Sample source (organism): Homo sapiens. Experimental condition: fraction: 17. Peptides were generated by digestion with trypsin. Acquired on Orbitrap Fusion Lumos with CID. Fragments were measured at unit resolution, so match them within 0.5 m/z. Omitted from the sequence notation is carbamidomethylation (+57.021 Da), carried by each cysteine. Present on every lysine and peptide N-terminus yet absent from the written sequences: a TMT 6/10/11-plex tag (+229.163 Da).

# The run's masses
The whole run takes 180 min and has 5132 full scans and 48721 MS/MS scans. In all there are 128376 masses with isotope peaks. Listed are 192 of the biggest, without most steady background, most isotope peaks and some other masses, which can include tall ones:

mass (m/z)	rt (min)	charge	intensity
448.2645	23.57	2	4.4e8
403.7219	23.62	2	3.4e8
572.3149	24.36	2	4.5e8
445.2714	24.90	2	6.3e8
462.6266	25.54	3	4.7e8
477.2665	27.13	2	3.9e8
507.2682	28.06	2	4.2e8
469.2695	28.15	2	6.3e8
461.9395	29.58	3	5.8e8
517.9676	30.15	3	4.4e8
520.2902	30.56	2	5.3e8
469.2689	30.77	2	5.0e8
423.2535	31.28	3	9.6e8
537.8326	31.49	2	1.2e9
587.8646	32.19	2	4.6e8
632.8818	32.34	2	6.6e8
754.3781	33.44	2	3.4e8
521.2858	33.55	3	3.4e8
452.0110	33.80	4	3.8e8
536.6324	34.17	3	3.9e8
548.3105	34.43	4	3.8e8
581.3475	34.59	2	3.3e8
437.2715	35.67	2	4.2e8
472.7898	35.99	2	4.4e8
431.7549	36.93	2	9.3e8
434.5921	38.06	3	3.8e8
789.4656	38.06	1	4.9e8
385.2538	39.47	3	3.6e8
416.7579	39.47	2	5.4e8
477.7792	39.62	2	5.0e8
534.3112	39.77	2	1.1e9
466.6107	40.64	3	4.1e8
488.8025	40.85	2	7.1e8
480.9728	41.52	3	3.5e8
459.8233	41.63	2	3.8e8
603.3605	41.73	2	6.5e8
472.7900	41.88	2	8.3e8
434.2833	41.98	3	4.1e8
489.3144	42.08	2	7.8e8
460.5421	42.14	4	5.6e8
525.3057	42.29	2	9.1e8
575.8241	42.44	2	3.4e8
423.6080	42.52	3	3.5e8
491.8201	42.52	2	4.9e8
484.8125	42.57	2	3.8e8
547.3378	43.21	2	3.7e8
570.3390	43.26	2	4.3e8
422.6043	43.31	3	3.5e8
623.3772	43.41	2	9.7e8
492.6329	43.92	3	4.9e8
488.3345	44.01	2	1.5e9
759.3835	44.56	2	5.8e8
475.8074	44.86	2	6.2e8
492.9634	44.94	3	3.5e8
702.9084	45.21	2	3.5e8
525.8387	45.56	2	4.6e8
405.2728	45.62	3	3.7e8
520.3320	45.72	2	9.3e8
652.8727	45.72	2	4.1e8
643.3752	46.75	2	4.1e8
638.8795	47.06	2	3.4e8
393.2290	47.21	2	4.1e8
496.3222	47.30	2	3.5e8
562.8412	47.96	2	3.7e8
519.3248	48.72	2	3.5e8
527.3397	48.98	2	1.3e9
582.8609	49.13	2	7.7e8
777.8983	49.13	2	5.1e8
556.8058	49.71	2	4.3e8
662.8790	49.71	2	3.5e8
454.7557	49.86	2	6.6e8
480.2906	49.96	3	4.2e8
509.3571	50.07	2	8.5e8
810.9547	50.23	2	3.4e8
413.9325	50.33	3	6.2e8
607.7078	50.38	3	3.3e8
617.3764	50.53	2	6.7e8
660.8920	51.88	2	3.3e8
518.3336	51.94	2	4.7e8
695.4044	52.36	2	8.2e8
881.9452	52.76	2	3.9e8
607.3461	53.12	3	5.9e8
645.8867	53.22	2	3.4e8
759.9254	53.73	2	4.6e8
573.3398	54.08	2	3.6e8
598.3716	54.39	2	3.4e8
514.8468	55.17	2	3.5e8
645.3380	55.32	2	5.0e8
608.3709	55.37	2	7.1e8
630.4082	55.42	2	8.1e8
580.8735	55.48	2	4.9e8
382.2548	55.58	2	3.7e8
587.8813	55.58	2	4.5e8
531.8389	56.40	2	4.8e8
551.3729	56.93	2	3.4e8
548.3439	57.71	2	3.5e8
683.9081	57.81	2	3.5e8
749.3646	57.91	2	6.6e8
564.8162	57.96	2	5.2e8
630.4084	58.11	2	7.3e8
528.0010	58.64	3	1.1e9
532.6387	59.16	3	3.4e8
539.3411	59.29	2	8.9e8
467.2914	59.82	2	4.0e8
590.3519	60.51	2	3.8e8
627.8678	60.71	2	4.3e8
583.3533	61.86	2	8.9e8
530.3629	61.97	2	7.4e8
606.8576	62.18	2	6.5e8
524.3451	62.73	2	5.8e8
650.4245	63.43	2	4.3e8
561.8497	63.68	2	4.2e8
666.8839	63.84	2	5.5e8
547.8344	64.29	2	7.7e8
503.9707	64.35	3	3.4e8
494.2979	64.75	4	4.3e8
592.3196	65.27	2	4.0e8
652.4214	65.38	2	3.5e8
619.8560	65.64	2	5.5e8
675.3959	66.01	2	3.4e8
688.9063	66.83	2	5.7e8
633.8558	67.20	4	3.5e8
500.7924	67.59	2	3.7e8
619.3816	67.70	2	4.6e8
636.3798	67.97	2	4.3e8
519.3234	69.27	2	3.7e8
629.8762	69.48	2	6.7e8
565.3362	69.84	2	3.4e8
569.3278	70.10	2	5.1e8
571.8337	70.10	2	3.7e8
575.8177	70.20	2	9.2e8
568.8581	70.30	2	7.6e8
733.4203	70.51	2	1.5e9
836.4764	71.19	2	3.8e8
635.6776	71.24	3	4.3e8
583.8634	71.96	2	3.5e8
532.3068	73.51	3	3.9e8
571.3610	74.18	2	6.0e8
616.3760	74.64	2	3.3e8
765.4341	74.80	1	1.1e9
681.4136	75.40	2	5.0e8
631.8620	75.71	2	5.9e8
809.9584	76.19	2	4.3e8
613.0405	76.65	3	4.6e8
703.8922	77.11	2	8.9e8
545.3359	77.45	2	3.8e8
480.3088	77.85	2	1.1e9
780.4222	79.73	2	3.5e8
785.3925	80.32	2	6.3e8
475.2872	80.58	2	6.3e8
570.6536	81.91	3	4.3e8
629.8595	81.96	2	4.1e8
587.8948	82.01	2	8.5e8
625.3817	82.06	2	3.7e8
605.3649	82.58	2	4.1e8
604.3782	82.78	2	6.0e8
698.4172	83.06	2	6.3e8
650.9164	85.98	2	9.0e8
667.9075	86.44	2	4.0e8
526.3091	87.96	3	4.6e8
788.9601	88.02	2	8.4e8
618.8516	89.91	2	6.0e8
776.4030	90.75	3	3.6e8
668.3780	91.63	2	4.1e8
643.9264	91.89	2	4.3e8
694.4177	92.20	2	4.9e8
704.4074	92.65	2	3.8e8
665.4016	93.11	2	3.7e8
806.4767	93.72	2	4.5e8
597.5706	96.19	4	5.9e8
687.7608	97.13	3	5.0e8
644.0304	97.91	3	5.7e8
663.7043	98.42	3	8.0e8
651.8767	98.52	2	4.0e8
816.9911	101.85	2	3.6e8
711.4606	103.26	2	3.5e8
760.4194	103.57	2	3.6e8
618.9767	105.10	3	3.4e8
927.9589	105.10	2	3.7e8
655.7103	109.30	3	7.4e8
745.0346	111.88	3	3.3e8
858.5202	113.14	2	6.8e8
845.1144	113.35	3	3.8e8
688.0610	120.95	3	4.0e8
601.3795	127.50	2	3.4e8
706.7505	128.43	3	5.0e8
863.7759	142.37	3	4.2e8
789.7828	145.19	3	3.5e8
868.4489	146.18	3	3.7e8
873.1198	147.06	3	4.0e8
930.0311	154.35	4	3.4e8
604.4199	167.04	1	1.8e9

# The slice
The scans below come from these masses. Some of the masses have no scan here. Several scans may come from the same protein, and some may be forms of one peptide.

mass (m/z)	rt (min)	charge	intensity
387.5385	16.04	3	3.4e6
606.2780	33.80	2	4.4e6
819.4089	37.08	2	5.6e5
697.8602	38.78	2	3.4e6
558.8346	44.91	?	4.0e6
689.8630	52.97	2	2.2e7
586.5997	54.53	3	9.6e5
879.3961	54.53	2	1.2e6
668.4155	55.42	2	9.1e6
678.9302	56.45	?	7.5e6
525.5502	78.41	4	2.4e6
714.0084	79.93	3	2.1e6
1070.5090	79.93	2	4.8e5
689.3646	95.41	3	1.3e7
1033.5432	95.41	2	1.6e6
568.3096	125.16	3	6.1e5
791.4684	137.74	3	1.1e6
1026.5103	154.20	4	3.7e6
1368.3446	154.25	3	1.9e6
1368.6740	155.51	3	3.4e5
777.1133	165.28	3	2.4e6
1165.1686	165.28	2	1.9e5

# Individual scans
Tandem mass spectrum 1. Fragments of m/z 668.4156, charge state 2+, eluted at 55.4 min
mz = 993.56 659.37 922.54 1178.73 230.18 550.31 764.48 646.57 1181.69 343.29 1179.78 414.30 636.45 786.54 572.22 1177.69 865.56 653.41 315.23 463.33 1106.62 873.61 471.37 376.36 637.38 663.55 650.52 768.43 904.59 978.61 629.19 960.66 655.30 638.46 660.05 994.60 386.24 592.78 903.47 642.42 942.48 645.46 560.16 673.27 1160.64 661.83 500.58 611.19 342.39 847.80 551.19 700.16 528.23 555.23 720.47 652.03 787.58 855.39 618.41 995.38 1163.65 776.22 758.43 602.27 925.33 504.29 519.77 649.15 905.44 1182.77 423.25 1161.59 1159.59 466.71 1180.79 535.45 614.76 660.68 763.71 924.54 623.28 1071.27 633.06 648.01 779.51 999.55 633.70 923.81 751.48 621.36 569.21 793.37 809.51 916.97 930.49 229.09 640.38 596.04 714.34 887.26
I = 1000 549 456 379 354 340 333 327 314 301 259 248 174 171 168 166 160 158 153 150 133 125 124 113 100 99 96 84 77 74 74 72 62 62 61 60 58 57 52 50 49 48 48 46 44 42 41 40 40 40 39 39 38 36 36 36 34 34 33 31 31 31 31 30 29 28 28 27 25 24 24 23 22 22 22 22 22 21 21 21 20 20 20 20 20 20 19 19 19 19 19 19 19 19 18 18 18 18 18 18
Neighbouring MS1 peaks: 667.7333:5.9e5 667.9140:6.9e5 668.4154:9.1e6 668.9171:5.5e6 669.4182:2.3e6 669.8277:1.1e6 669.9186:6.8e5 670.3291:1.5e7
Hits:
1) IAGTTLSSK | firm, 99%
What each peak is:
mz,ion
376.36,y1
463.33,y2
550.31,y3
663.55,y4
764.48,y5
865.56,y6
922.54,y7
993.56,y8
343.29,b1
414.30,b2
471.37,b3
786.54,b6
873.61,b7
960.66,b8
904.59,y7-H2O
768.43,b6-H2O
942.48,b8-H2O
315.23,a1
386.24,a2
659.37,prec-H2O++
551.19,y3 isotope
787.58,b6 isotope
994.60,y8 isotope

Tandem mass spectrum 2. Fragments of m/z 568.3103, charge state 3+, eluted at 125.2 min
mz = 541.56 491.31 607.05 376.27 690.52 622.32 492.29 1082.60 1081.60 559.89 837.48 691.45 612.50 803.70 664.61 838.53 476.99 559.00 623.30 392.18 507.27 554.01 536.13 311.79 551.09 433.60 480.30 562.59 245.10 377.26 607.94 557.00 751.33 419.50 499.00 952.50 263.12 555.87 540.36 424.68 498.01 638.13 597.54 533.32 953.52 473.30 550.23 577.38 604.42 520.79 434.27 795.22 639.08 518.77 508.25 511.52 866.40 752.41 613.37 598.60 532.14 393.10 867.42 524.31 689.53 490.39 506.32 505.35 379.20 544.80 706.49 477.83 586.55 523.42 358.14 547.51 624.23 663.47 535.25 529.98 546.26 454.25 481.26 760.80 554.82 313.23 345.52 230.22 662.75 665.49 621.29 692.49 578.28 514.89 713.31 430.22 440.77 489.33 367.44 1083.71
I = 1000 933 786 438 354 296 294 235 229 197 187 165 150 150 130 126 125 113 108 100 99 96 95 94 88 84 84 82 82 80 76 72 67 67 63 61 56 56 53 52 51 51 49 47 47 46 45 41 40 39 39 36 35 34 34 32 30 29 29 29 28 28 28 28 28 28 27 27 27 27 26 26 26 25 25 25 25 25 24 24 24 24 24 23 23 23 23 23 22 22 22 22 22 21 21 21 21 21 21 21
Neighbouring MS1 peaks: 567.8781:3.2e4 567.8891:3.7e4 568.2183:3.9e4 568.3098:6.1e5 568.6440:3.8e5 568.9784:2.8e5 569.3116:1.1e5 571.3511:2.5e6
Hits:
1) SIFIFDEMDK | tentative, 50%
2) SLFLFDEMDK | tentative, 50%
I/L variants: identical fragment masses.
What each peak is, taking the likeliest candidate:
mz,ion
376.27,y1
491.31,y2
622.32,y3
311.79,y3++
751.33,y4
866.40,y5
433.60,y5++
507.27,y6++
430.22,b2
577.38,b3
690.52,b4
837.48,b5
952.50,b6
476.99,b6++
1081.60,b7
541.56,b7++
607.05,b8++
664.61,b9++
473.30,y2-H2O
562.59,prec-H2O+++
377.26,y1 isotope
492.29,y2 isotope
623.30,y3 isotope
691.45,b4 isotope
752.41,y4 isotope
838.53,b5 isotope
953.52,b6 isotope

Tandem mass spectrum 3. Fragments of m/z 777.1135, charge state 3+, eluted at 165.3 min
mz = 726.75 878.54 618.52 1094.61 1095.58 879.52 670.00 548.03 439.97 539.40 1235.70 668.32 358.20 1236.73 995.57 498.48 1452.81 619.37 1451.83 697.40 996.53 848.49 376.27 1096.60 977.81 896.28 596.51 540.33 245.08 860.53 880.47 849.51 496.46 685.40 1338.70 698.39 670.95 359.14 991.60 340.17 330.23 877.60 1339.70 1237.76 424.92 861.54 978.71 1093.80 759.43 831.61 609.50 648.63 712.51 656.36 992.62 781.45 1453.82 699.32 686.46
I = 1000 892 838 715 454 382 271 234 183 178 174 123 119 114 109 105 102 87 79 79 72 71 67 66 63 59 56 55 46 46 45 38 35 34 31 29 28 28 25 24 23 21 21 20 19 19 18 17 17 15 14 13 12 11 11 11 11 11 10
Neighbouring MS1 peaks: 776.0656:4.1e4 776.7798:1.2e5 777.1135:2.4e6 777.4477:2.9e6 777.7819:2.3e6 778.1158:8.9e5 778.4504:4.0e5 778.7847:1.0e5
Hits:
1) NLIDYFVPFLPLEYK | firm, 99%
What each peak is:
mz,ion
376.27,y1
539.40,y2
781.45,y4
878.54,y5
439.97,y5++
991.60,y6
496.46,y6++
1235.70,y8
618.52,y8++
685.40,b4
848.49,b5
995.57,b6
498.48,b6++
1094.61,b7
548.03,b7++
596.51,b8++
1338.70,b9
670.00,b9++
1451.83,b10
726.75,b10++
896.28,b13++
977.81,b14++
358.20,y1-H2O
860.53,y5-H2O
359.14,y1-H2O isotope
540.33,y2 isotope
686.46,b4 isotope
849.51,b5 isotope
861.54,y5-H2O isotope
879.52,y5 isotope
992.62,y6 isotope
996.53,b6 isotope
1095.58,b7 isotope
1236.73,y8 isotope
1339.70,b9 isotope

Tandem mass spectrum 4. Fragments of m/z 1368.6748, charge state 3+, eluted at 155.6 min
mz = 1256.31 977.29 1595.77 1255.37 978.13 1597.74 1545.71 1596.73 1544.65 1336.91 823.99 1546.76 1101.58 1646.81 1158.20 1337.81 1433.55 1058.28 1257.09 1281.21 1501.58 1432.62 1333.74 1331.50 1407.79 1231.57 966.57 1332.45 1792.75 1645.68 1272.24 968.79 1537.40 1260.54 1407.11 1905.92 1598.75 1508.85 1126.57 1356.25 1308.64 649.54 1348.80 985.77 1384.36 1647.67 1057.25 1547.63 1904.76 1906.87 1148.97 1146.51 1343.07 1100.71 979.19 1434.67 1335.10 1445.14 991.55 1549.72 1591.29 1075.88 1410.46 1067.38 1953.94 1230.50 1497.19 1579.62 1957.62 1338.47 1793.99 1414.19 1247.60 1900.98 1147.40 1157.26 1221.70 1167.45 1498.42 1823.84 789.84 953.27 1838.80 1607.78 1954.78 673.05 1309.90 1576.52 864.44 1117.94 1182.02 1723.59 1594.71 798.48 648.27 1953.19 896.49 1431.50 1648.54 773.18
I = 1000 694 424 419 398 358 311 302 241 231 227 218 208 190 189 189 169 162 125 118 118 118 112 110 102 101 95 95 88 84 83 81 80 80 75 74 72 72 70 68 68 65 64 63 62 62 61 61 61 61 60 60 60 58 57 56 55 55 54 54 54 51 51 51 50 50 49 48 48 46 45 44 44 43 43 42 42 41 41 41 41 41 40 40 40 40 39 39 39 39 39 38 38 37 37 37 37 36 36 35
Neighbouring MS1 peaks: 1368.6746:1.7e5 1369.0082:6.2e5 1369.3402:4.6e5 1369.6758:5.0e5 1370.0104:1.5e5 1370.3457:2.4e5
Hits:
1) SN(+0.98)GLGPVM(+15.99)SGNTAYPVISCPPLTPDWGVQDVWSSLR | tentative, 45%
2) SNGLGPVM(+15.99)SGN(+0.98)TAYPVISCPPLTPDWGVQDVWSSLR | speculative, 15%
3) SNGLGPVM(+15.99)SGNTAYPVISCPPLTPDWGVQ(+0.98)DVWSSLR | speculative, 5%
4) other | speculative, 35%
Positional isomers that this scan does not fully resolve.
What each peak is, taking the likeliest candidate:
mz,ion
648.27,y5
1544.65,y13
1645.68,y14
977.29,y17++
1100.71,y19++
1157.26,y20++
1255.37,y22++
1336.91,y23++
1260.54,b11
1432.62,b13
1595.77,b14
1904.76,b17
1838.80,y16-NH3
1333.74,a12
1596.73,b14 isotope
1905.92,b17 isotope

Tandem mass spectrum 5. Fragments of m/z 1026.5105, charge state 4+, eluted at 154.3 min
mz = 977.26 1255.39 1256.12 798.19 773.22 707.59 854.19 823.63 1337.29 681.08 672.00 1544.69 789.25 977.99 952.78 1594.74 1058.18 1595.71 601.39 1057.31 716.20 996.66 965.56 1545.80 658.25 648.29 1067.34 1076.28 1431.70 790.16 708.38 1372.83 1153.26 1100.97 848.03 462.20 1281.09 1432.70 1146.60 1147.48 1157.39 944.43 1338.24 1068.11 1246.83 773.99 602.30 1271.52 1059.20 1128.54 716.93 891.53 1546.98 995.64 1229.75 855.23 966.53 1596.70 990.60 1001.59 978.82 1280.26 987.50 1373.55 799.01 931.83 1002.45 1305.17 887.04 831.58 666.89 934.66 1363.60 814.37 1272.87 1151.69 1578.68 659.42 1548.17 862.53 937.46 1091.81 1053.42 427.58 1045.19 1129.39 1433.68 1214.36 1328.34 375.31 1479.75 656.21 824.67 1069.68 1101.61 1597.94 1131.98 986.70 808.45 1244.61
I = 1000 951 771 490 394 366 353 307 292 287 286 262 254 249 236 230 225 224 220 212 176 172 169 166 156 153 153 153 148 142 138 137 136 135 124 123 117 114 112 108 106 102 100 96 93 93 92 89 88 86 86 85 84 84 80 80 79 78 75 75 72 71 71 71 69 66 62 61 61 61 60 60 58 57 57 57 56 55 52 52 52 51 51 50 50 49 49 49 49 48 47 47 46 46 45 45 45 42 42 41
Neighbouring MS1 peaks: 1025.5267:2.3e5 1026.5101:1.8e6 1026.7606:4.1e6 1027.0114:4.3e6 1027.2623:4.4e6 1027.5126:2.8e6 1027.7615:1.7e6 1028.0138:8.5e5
Hits:
1) SNGLGPVM(+15.99)SGNTAYPVISCPPLTPDWGVQDVWSSLR | firm, 99%
What each peak is:
mz,ion
375.31,y3
462.20,y4
648.29,y5
862.53,y7
990.60,y8
1146.60,y10
666.89,y11++
1544.69,y13
773.22,y13++
823.63,y14++
977.26,y17++
1057.31,y18++
1100.97,y19++
1157.39,y20++
1255.39,y22++
601.39,b4
658.25,b5
854.19,b7
1001.59,b8
1431.70,b13
1594.74,b14
798.19,b14++
1076.28,b19++
1229.75,b22++
1280.26,b23++
1128.54,b10-NH3 or y10-H2O
602.30,b4 isotope
659.42,b5 isotope
855.23,b7 isotope
1432.70,b13 isotope
1545.80,y13 isotope
1595.71,b14 isotope

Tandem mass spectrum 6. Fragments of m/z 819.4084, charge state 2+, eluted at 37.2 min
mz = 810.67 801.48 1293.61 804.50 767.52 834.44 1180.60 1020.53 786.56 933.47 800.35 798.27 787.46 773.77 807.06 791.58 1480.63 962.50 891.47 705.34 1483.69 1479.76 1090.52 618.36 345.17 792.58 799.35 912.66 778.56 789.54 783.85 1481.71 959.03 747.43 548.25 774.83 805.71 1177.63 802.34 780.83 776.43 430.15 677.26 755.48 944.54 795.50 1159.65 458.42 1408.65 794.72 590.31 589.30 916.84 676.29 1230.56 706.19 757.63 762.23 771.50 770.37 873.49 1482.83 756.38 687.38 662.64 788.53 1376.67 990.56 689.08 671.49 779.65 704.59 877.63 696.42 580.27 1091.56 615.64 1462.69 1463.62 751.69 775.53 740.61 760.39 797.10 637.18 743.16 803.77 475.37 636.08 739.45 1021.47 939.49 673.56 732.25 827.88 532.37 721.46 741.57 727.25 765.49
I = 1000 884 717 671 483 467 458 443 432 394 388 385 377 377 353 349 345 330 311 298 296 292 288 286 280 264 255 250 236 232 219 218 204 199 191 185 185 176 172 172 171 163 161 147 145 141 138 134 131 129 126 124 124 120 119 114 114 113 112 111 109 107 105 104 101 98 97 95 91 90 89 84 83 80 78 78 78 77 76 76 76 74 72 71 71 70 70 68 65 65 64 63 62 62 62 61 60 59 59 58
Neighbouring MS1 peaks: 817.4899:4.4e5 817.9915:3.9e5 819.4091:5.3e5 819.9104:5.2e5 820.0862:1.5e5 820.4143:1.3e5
Hits:
1) DLCSVSAQSAQSR | firm, 99%
What each peak is:
mz,ion
548.25,y5
676.29,y6
747.43,y7
834.44,y8
933.47,y9
1020.53,y10
1180.60,y11
1293.61,y12
345.17,b1
618.36,b3
705.34,b4
804.50,b5
891.47,b6
962.50,b7
1090.52,b8
1177.63,b9
1376.67,b11
687.38,b4-H2O
873.49,b6-H2O
944.54,b7-H2O
1159.65,b9-H2O
1230.56,b10-H2O
590.31,a3
776.43,a5
458.42,b2 or y9-H2O++
810.67,prec-H2O++
706.19,b4 isotope
1021.47,y10 isotope
1091.56,b8 isotope

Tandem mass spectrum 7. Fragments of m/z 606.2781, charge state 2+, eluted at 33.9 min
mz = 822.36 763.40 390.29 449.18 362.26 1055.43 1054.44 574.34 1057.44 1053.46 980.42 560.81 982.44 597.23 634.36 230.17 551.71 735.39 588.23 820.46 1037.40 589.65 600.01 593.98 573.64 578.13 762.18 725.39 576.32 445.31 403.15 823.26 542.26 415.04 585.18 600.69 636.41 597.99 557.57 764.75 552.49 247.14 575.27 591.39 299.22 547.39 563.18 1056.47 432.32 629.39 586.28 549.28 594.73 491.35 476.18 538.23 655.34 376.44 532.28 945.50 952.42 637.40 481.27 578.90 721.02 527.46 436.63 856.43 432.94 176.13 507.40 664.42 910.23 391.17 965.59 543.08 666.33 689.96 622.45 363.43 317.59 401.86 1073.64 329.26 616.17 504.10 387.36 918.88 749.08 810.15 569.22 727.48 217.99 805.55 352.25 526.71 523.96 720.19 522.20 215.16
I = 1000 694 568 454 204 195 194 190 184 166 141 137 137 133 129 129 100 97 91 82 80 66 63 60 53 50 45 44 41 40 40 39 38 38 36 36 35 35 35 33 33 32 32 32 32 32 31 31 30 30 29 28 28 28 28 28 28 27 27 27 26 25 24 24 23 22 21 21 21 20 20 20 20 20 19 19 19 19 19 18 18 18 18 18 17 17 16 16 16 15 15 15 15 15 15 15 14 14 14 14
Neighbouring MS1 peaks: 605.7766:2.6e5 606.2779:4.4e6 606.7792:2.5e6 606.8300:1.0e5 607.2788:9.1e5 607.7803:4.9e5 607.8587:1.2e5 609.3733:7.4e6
Hits:
1) CPFEGCGR | firm, 99%
What each peak is:
mz,ion
449.18,y4
725.39,y6
822.36,y7
390.29,b1
634.36,b3
763.40,b4
820.46,b5
980.42,b6
1037.40,b7
362.26,a1
735.39,a4
952.42,a6
597.23,prec-H2O++
391.17,b1 isotope
823.26,y7 isotope

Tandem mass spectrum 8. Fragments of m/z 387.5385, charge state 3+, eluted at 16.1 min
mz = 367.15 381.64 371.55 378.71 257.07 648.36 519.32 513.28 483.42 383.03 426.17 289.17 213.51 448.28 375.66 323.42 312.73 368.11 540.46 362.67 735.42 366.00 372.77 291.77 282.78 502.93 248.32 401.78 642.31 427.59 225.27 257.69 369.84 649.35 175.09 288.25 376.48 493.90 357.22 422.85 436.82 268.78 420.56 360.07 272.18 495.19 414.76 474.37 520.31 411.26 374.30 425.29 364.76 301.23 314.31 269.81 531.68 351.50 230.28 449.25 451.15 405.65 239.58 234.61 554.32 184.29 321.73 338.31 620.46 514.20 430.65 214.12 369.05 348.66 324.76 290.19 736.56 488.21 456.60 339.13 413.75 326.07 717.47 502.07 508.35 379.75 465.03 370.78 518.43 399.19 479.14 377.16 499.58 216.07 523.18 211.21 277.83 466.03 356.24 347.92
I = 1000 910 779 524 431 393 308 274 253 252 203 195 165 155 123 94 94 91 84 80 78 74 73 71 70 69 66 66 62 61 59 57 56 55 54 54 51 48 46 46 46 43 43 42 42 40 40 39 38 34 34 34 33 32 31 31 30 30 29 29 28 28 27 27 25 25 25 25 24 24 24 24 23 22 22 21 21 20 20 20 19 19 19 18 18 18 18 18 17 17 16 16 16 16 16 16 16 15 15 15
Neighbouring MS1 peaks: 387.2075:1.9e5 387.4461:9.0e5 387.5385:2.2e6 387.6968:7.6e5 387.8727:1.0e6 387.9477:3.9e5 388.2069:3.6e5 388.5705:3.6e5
Hits:
1) AFAESHNR | firm, 99%
What each peak is:
mz,ion
175.09,y1
289.17,y2
426.17,y3
513.28,y4
257.07,y4++
642.31,y5
301.23,b1
448.28,b2
519.32,b3
648.36,b4
735.42,b5
312.73,y5-H2O++
381.64,prec-H2O+++
449.25,b2 isotope
514.20,y4 isotope
520.31,b3 isotope
649.35,b4 isotope
736.56,b5 isotope

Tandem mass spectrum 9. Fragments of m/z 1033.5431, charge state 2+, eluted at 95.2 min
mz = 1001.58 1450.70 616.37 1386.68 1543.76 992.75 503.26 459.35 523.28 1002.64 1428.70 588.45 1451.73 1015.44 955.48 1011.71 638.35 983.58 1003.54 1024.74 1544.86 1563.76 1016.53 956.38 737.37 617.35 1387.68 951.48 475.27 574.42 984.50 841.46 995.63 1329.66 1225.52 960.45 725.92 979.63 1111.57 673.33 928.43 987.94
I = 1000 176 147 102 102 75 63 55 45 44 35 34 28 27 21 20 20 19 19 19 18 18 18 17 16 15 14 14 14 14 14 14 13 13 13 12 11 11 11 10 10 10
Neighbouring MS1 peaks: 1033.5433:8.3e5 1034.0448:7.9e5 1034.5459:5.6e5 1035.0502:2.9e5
Hits:
1) SWLPQNCTLVDM(+15.99)K | firm, 99%
What each peak is:
mz,ion
523.28,y2
638.35,y3
737.37,y4
1450.70,y10
503.26,b2
616.37,b3
955.48,b6
1329.66,b9
1428.70,b10
1543.76,b11
588.45,a3
617.35,b3 isotope
1451.73,y10 isotope
1544.86,b11 isotope

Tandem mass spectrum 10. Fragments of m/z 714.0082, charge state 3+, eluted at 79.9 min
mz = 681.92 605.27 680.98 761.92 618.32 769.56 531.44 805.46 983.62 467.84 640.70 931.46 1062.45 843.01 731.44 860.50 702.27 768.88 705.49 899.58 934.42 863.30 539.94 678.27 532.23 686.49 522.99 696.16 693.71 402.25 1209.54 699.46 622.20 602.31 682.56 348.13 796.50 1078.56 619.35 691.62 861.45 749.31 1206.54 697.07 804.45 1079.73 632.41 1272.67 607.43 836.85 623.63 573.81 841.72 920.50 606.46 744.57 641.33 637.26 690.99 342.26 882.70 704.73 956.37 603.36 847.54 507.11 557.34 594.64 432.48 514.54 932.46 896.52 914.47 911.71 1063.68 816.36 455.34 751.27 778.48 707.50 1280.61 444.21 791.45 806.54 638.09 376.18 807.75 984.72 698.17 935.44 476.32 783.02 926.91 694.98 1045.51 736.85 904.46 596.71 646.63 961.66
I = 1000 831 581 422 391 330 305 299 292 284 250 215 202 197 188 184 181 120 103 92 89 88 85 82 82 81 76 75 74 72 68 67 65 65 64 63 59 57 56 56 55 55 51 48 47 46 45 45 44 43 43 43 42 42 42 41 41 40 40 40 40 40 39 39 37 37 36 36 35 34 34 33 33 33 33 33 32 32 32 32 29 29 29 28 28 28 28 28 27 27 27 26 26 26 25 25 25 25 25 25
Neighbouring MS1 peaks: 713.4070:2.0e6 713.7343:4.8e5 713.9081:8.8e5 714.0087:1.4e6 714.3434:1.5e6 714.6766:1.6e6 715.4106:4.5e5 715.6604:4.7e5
Hits:
1) CCQANAQFAEISENLR | firm, 99%
What each peak is:
mz,ion
402.25,y3
618.32,y5
731.44,y6
860.50,y7
931.46,y8
1078.56,y9
539.94,y9++
1206.54,y10
678.27,b3
749.31,b4
863.30,b5
934.42,b6
467.84,b6++
1062.45,b7
1209.54,b8
605.27,b8++
1280.61,b9
640.70,b9++
705.49,b10++
761.92,b11++
805.46,b12++
983.62,b15++
619.35,y5 isotope
861.45,y7 isotope
932.46,y8 isotope
935.44,b6 isotope
1079.73,y9 isotope

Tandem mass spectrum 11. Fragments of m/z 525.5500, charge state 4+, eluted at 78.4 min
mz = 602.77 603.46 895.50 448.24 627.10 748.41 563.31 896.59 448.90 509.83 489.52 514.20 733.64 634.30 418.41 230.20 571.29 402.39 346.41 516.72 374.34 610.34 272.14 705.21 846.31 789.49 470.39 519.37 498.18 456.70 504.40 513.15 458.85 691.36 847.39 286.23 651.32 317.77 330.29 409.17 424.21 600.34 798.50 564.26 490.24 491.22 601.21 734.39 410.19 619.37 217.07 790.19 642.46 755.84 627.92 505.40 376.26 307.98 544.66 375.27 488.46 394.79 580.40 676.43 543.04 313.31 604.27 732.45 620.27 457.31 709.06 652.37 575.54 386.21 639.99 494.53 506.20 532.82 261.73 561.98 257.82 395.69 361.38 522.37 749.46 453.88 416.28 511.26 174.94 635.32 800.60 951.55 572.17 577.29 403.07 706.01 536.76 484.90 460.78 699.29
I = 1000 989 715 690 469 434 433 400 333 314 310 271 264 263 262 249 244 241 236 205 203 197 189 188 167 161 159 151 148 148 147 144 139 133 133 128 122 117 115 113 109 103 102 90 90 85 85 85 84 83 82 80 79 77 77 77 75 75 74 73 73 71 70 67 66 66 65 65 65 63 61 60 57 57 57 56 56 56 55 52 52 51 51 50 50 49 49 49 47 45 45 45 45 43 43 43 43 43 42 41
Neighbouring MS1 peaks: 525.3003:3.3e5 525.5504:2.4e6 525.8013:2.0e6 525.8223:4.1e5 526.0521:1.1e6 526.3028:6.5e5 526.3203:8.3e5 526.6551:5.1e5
Hits:
1) DAFAGGVKPFELHPR | firm, 99%
What each peak is:
mz,ion
272.14,y2
409.17,y3
522.37,y4
651.32,y5
798.50,y6
895.50,y7
448.24,y7++
627.10,y8++
676.43,y9++
705.21,y10++
733.64,y11++
489.52,y11+++
416.28,b2
563.31,b3
634.30,b4
691.36,b5
748.41,b6
424.21,b7++
602.77,b8++
789.49,b11++
846.31,b12++
564.26,b3 isotope
635.32,b4 isotope
652.37,y5 isotope
749.46,b6 isotope
896.59,y7 isotope

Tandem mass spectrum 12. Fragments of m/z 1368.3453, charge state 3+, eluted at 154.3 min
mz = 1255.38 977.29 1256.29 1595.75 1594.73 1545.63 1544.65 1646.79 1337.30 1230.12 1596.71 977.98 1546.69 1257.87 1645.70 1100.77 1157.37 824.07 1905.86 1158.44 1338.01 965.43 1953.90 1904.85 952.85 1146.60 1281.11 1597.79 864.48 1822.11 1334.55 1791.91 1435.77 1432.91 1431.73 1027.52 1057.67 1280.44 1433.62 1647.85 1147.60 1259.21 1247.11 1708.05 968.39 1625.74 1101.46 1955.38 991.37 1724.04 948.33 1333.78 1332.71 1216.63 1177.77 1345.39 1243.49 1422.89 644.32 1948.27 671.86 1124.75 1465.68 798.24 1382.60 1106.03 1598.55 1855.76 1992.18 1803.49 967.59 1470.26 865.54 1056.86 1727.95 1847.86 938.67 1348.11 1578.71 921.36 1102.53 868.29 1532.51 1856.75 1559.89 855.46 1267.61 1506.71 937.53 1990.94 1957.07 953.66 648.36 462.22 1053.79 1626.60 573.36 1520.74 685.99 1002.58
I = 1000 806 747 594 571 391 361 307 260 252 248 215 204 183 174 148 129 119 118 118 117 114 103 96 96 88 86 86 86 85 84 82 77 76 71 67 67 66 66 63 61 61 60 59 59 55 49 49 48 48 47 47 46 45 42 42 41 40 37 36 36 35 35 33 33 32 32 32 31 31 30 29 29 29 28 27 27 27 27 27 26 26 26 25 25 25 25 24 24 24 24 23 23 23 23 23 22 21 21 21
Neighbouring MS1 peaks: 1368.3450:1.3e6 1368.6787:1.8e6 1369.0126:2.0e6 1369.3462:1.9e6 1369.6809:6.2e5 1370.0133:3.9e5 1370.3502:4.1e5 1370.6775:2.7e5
Same neutral mass as scan 5, at another charge and at about the same time. The peaks in common include that scan's y5, y10, y13, y17++, y18++, y19++, y20++ and y22++.
Hits:
1) SNGLGPVM(+15.99)SGNTAYPVISCPPLTPDWGVQDVWSSLR | good, 90%
What each peak is:
mz,ion
462.22,y4
648.36,y5
1146.60,y10
1544.65,y13
1645.70,y14
977.29,y17++
1056.86,y18++
1100.77,y19++
1157.37,y20++
1255.38,y22++
1422.89,y25++
1431.73,b13
1594.73,b14
1990.94,b18
1230.12,b22++
1147.60,y10 isotope
1432.91,b13 isotope
1545.63,y13 isotope
1595.75,b14 isotope

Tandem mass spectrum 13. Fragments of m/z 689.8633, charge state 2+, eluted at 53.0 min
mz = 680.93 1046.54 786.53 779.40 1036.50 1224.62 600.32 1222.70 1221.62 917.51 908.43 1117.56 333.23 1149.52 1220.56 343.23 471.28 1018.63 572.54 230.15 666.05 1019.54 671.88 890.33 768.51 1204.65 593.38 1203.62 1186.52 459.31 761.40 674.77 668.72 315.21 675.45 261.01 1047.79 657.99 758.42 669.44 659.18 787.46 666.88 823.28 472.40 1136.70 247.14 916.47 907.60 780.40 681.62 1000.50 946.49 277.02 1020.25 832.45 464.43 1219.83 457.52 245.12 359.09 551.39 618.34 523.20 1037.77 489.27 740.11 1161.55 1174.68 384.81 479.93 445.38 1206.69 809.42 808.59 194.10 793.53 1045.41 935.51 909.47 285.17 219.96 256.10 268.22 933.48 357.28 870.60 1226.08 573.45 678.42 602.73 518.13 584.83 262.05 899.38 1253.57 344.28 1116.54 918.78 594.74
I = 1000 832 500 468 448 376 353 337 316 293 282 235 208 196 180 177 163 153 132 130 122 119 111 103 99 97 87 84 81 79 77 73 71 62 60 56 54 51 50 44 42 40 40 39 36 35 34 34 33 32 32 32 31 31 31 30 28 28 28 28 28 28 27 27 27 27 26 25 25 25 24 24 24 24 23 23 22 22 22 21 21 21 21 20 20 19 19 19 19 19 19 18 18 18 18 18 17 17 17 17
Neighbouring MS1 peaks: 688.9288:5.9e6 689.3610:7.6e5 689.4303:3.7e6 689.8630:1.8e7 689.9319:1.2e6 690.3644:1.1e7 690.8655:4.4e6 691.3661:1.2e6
Hits:
1) LQESVMEASR | firm, 99%
What each peak is:
mz,ion
333.23,y3
593.38,y5
779.40,y7
908.43,y8
1036.50,y9
343.23,b1
471.28,b2
600.32,b3
786.53,b5
917.51,b6
1046.54,b7
1117.56,b8
1204.65,b9
245.12,y2-NH3
761.40,y7-H2O
890.33,y8-H2O
669.44,b4-H2O
768.51,b5-H2O
1186.52,b9-H2O
680.93,prec-H2O++
472.40,b2 isotope
780.40,y7 isotope
787.46,b5 isotope
909.47,y8 isotope

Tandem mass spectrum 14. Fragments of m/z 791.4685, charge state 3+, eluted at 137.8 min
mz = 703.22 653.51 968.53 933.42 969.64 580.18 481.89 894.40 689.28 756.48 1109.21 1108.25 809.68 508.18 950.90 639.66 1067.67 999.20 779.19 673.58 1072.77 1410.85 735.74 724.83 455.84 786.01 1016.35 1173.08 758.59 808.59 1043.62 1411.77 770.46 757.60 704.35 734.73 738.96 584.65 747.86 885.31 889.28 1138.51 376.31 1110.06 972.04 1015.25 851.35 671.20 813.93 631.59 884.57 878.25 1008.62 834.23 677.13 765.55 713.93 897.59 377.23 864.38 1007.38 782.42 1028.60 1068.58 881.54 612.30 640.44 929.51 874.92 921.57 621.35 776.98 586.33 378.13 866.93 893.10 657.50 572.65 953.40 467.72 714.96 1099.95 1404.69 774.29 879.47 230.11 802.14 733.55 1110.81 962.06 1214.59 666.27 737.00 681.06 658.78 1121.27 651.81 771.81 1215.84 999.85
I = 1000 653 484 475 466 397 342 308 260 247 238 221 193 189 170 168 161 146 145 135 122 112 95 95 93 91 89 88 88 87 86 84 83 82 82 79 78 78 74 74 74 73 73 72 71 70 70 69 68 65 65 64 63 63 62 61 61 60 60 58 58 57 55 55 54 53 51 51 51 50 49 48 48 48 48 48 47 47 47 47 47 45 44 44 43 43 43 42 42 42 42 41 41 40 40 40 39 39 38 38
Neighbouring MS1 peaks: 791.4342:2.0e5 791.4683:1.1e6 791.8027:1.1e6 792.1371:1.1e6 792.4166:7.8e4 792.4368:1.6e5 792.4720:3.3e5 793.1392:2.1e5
Hits:
1) FMPKPVFVPDVALIANR | firm, 99%
What each peak is:
mz,ion
586.33,y5
756.48,y7
968.53,y9
1067.67,y10
1410.85,y13
884.57,y14++
933.42,y15++
508.18,b2
481.89,b4++
580.18,b6++
653.51,b7++
703.22,b8++
894.40,b12++
950.90,b13++
757.60,y7 isotope
1068.58,y10 isotope
1411.77,y13 isotope

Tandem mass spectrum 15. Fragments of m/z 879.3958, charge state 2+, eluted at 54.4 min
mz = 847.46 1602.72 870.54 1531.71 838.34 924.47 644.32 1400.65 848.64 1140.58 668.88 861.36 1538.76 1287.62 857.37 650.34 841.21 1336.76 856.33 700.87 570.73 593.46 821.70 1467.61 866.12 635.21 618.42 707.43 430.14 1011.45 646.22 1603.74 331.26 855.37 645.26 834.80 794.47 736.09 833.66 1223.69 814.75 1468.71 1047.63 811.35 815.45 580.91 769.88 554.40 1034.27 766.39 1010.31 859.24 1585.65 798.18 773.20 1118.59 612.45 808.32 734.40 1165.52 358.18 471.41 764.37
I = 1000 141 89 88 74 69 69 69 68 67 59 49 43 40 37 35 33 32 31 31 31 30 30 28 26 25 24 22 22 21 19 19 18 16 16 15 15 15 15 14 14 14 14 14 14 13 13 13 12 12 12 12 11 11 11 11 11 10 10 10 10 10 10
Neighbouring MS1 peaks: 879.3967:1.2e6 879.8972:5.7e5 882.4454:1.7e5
Hits:
1) TVYGGGCSEM(+15.99)LMAH | firm, 99%
What each peak is:
mz,ion
358.18,y3
618.42,y5
593.46,b3
650.34,b4
707.43,b5
924.47,b7
1011.45,b8
1140.58,b9
1287.62,b10
1400.65,b11
1531.71,b12
1602.72,b13
870.54,prec-H2O++
1603.74,b13 isotope

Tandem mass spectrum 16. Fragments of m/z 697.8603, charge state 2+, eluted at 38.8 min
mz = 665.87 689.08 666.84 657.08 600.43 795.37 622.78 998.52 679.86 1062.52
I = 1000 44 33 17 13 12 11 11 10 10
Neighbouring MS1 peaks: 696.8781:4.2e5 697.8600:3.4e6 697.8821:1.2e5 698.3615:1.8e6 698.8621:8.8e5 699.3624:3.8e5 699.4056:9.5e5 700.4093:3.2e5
Hits:
1) LQESVM(+15.99)EASR | tentative, 60%
2) other | tentative, 40%
What each peak is:
mz,ion
1062.52,b7
689.08,prec-H2O++

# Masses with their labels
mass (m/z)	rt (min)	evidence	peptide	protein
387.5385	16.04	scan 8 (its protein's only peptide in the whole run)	AFAESHNR	KLHL8 (rests on one peptide)
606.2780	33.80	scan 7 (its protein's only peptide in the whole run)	CPFEGCGR	ZNF143 (or a close relative) (rests on one peptide)
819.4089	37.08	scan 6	DLCSVSAQSAQSR	TECPR2
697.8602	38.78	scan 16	LQESVM(+15.99)EASR (uncertain)	RAD21, if the peptide is right
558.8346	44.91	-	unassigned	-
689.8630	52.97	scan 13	LQESVMEASR	RAD21
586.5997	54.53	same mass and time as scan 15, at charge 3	TVYGGGCSEM(+15.99)LMAH	CCT2
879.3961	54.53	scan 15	TVYGGGCSEM(+15.99)LMAH	CCT2
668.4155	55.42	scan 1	IAGTTLSSK	CCT2
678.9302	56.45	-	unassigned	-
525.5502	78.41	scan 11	DAFAGGVKPFELHPR	TECPR2
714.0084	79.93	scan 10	CCQANAQFAEISENLR	BCR
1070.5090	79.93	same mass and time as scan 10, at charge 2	CCQANAQFAEISENLR	BCR
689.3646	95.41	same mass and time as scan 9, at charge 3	SWLPQNCTLVDM(+15.99)K	PAICS
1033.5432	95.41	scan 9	SWLPQNCTLVDM(+15.99)K	PAICS
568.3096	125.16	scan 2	SIFIFDEMDK (I or L uncertain)	TOR1A (or a close relative)
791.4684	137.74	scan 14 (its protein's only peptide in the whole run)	FMPKPVFVPDVALIANR	POMGNT2 (rests on one peptide)
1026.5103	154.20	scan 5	SNGLGPVM(+15.99)SGNTAYPVISCPPLTPDWGVQDVWSSLR	PAICS
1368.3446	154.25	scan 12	SNGLGPVM(+15.99)SGNTAYPVISCPPLTPDWGVQDVWSSLR	PAICS
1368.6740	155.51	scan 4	SN(+0.98)GLGPVM(+15.99)SGNTAYPVISCPPLTPDWGVQDVWSSLR (only a guess)	PAICS, if the peptide is right
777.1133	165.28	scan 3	NLIDYFVPFLPLEYK	TOR1A
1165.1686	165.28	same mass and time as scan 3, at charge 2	NLIDYFVPFLPLEYK	TOR1A

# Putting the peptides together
- Scans 1 and 15: 2 peptides of T-complex protein 1 subunit beta (CCT2, P78371). These scans cover residues 162-170 and 406-419 of its 535 residues.
- Scans 2 and 3: 2 peptides of Torsin-1A (TOR1A, O14656). These scans cover residues 165-174 and 261-275 of its 332 residues. 1 of the peptides could also come from a close relative.
- Scans 5, 9 and 12: 2 peptides of Bifunctional phosphoribosylaminoimidazole carboxylase/phosphoribosylaminoimidazole succinocarboxamide synthetase (PAICS, P22234). These scans cover residues 179-191 and 332-367 of its 425 residues. Scan 4 may belong here too.
- Scans 6 and 11: 2 peptides of Tectonin beta-propeller repeat-containing protein 2 (TECPR2, O15040). These scans cover residues 259-273 and 1147-1159 of its 1411 residues.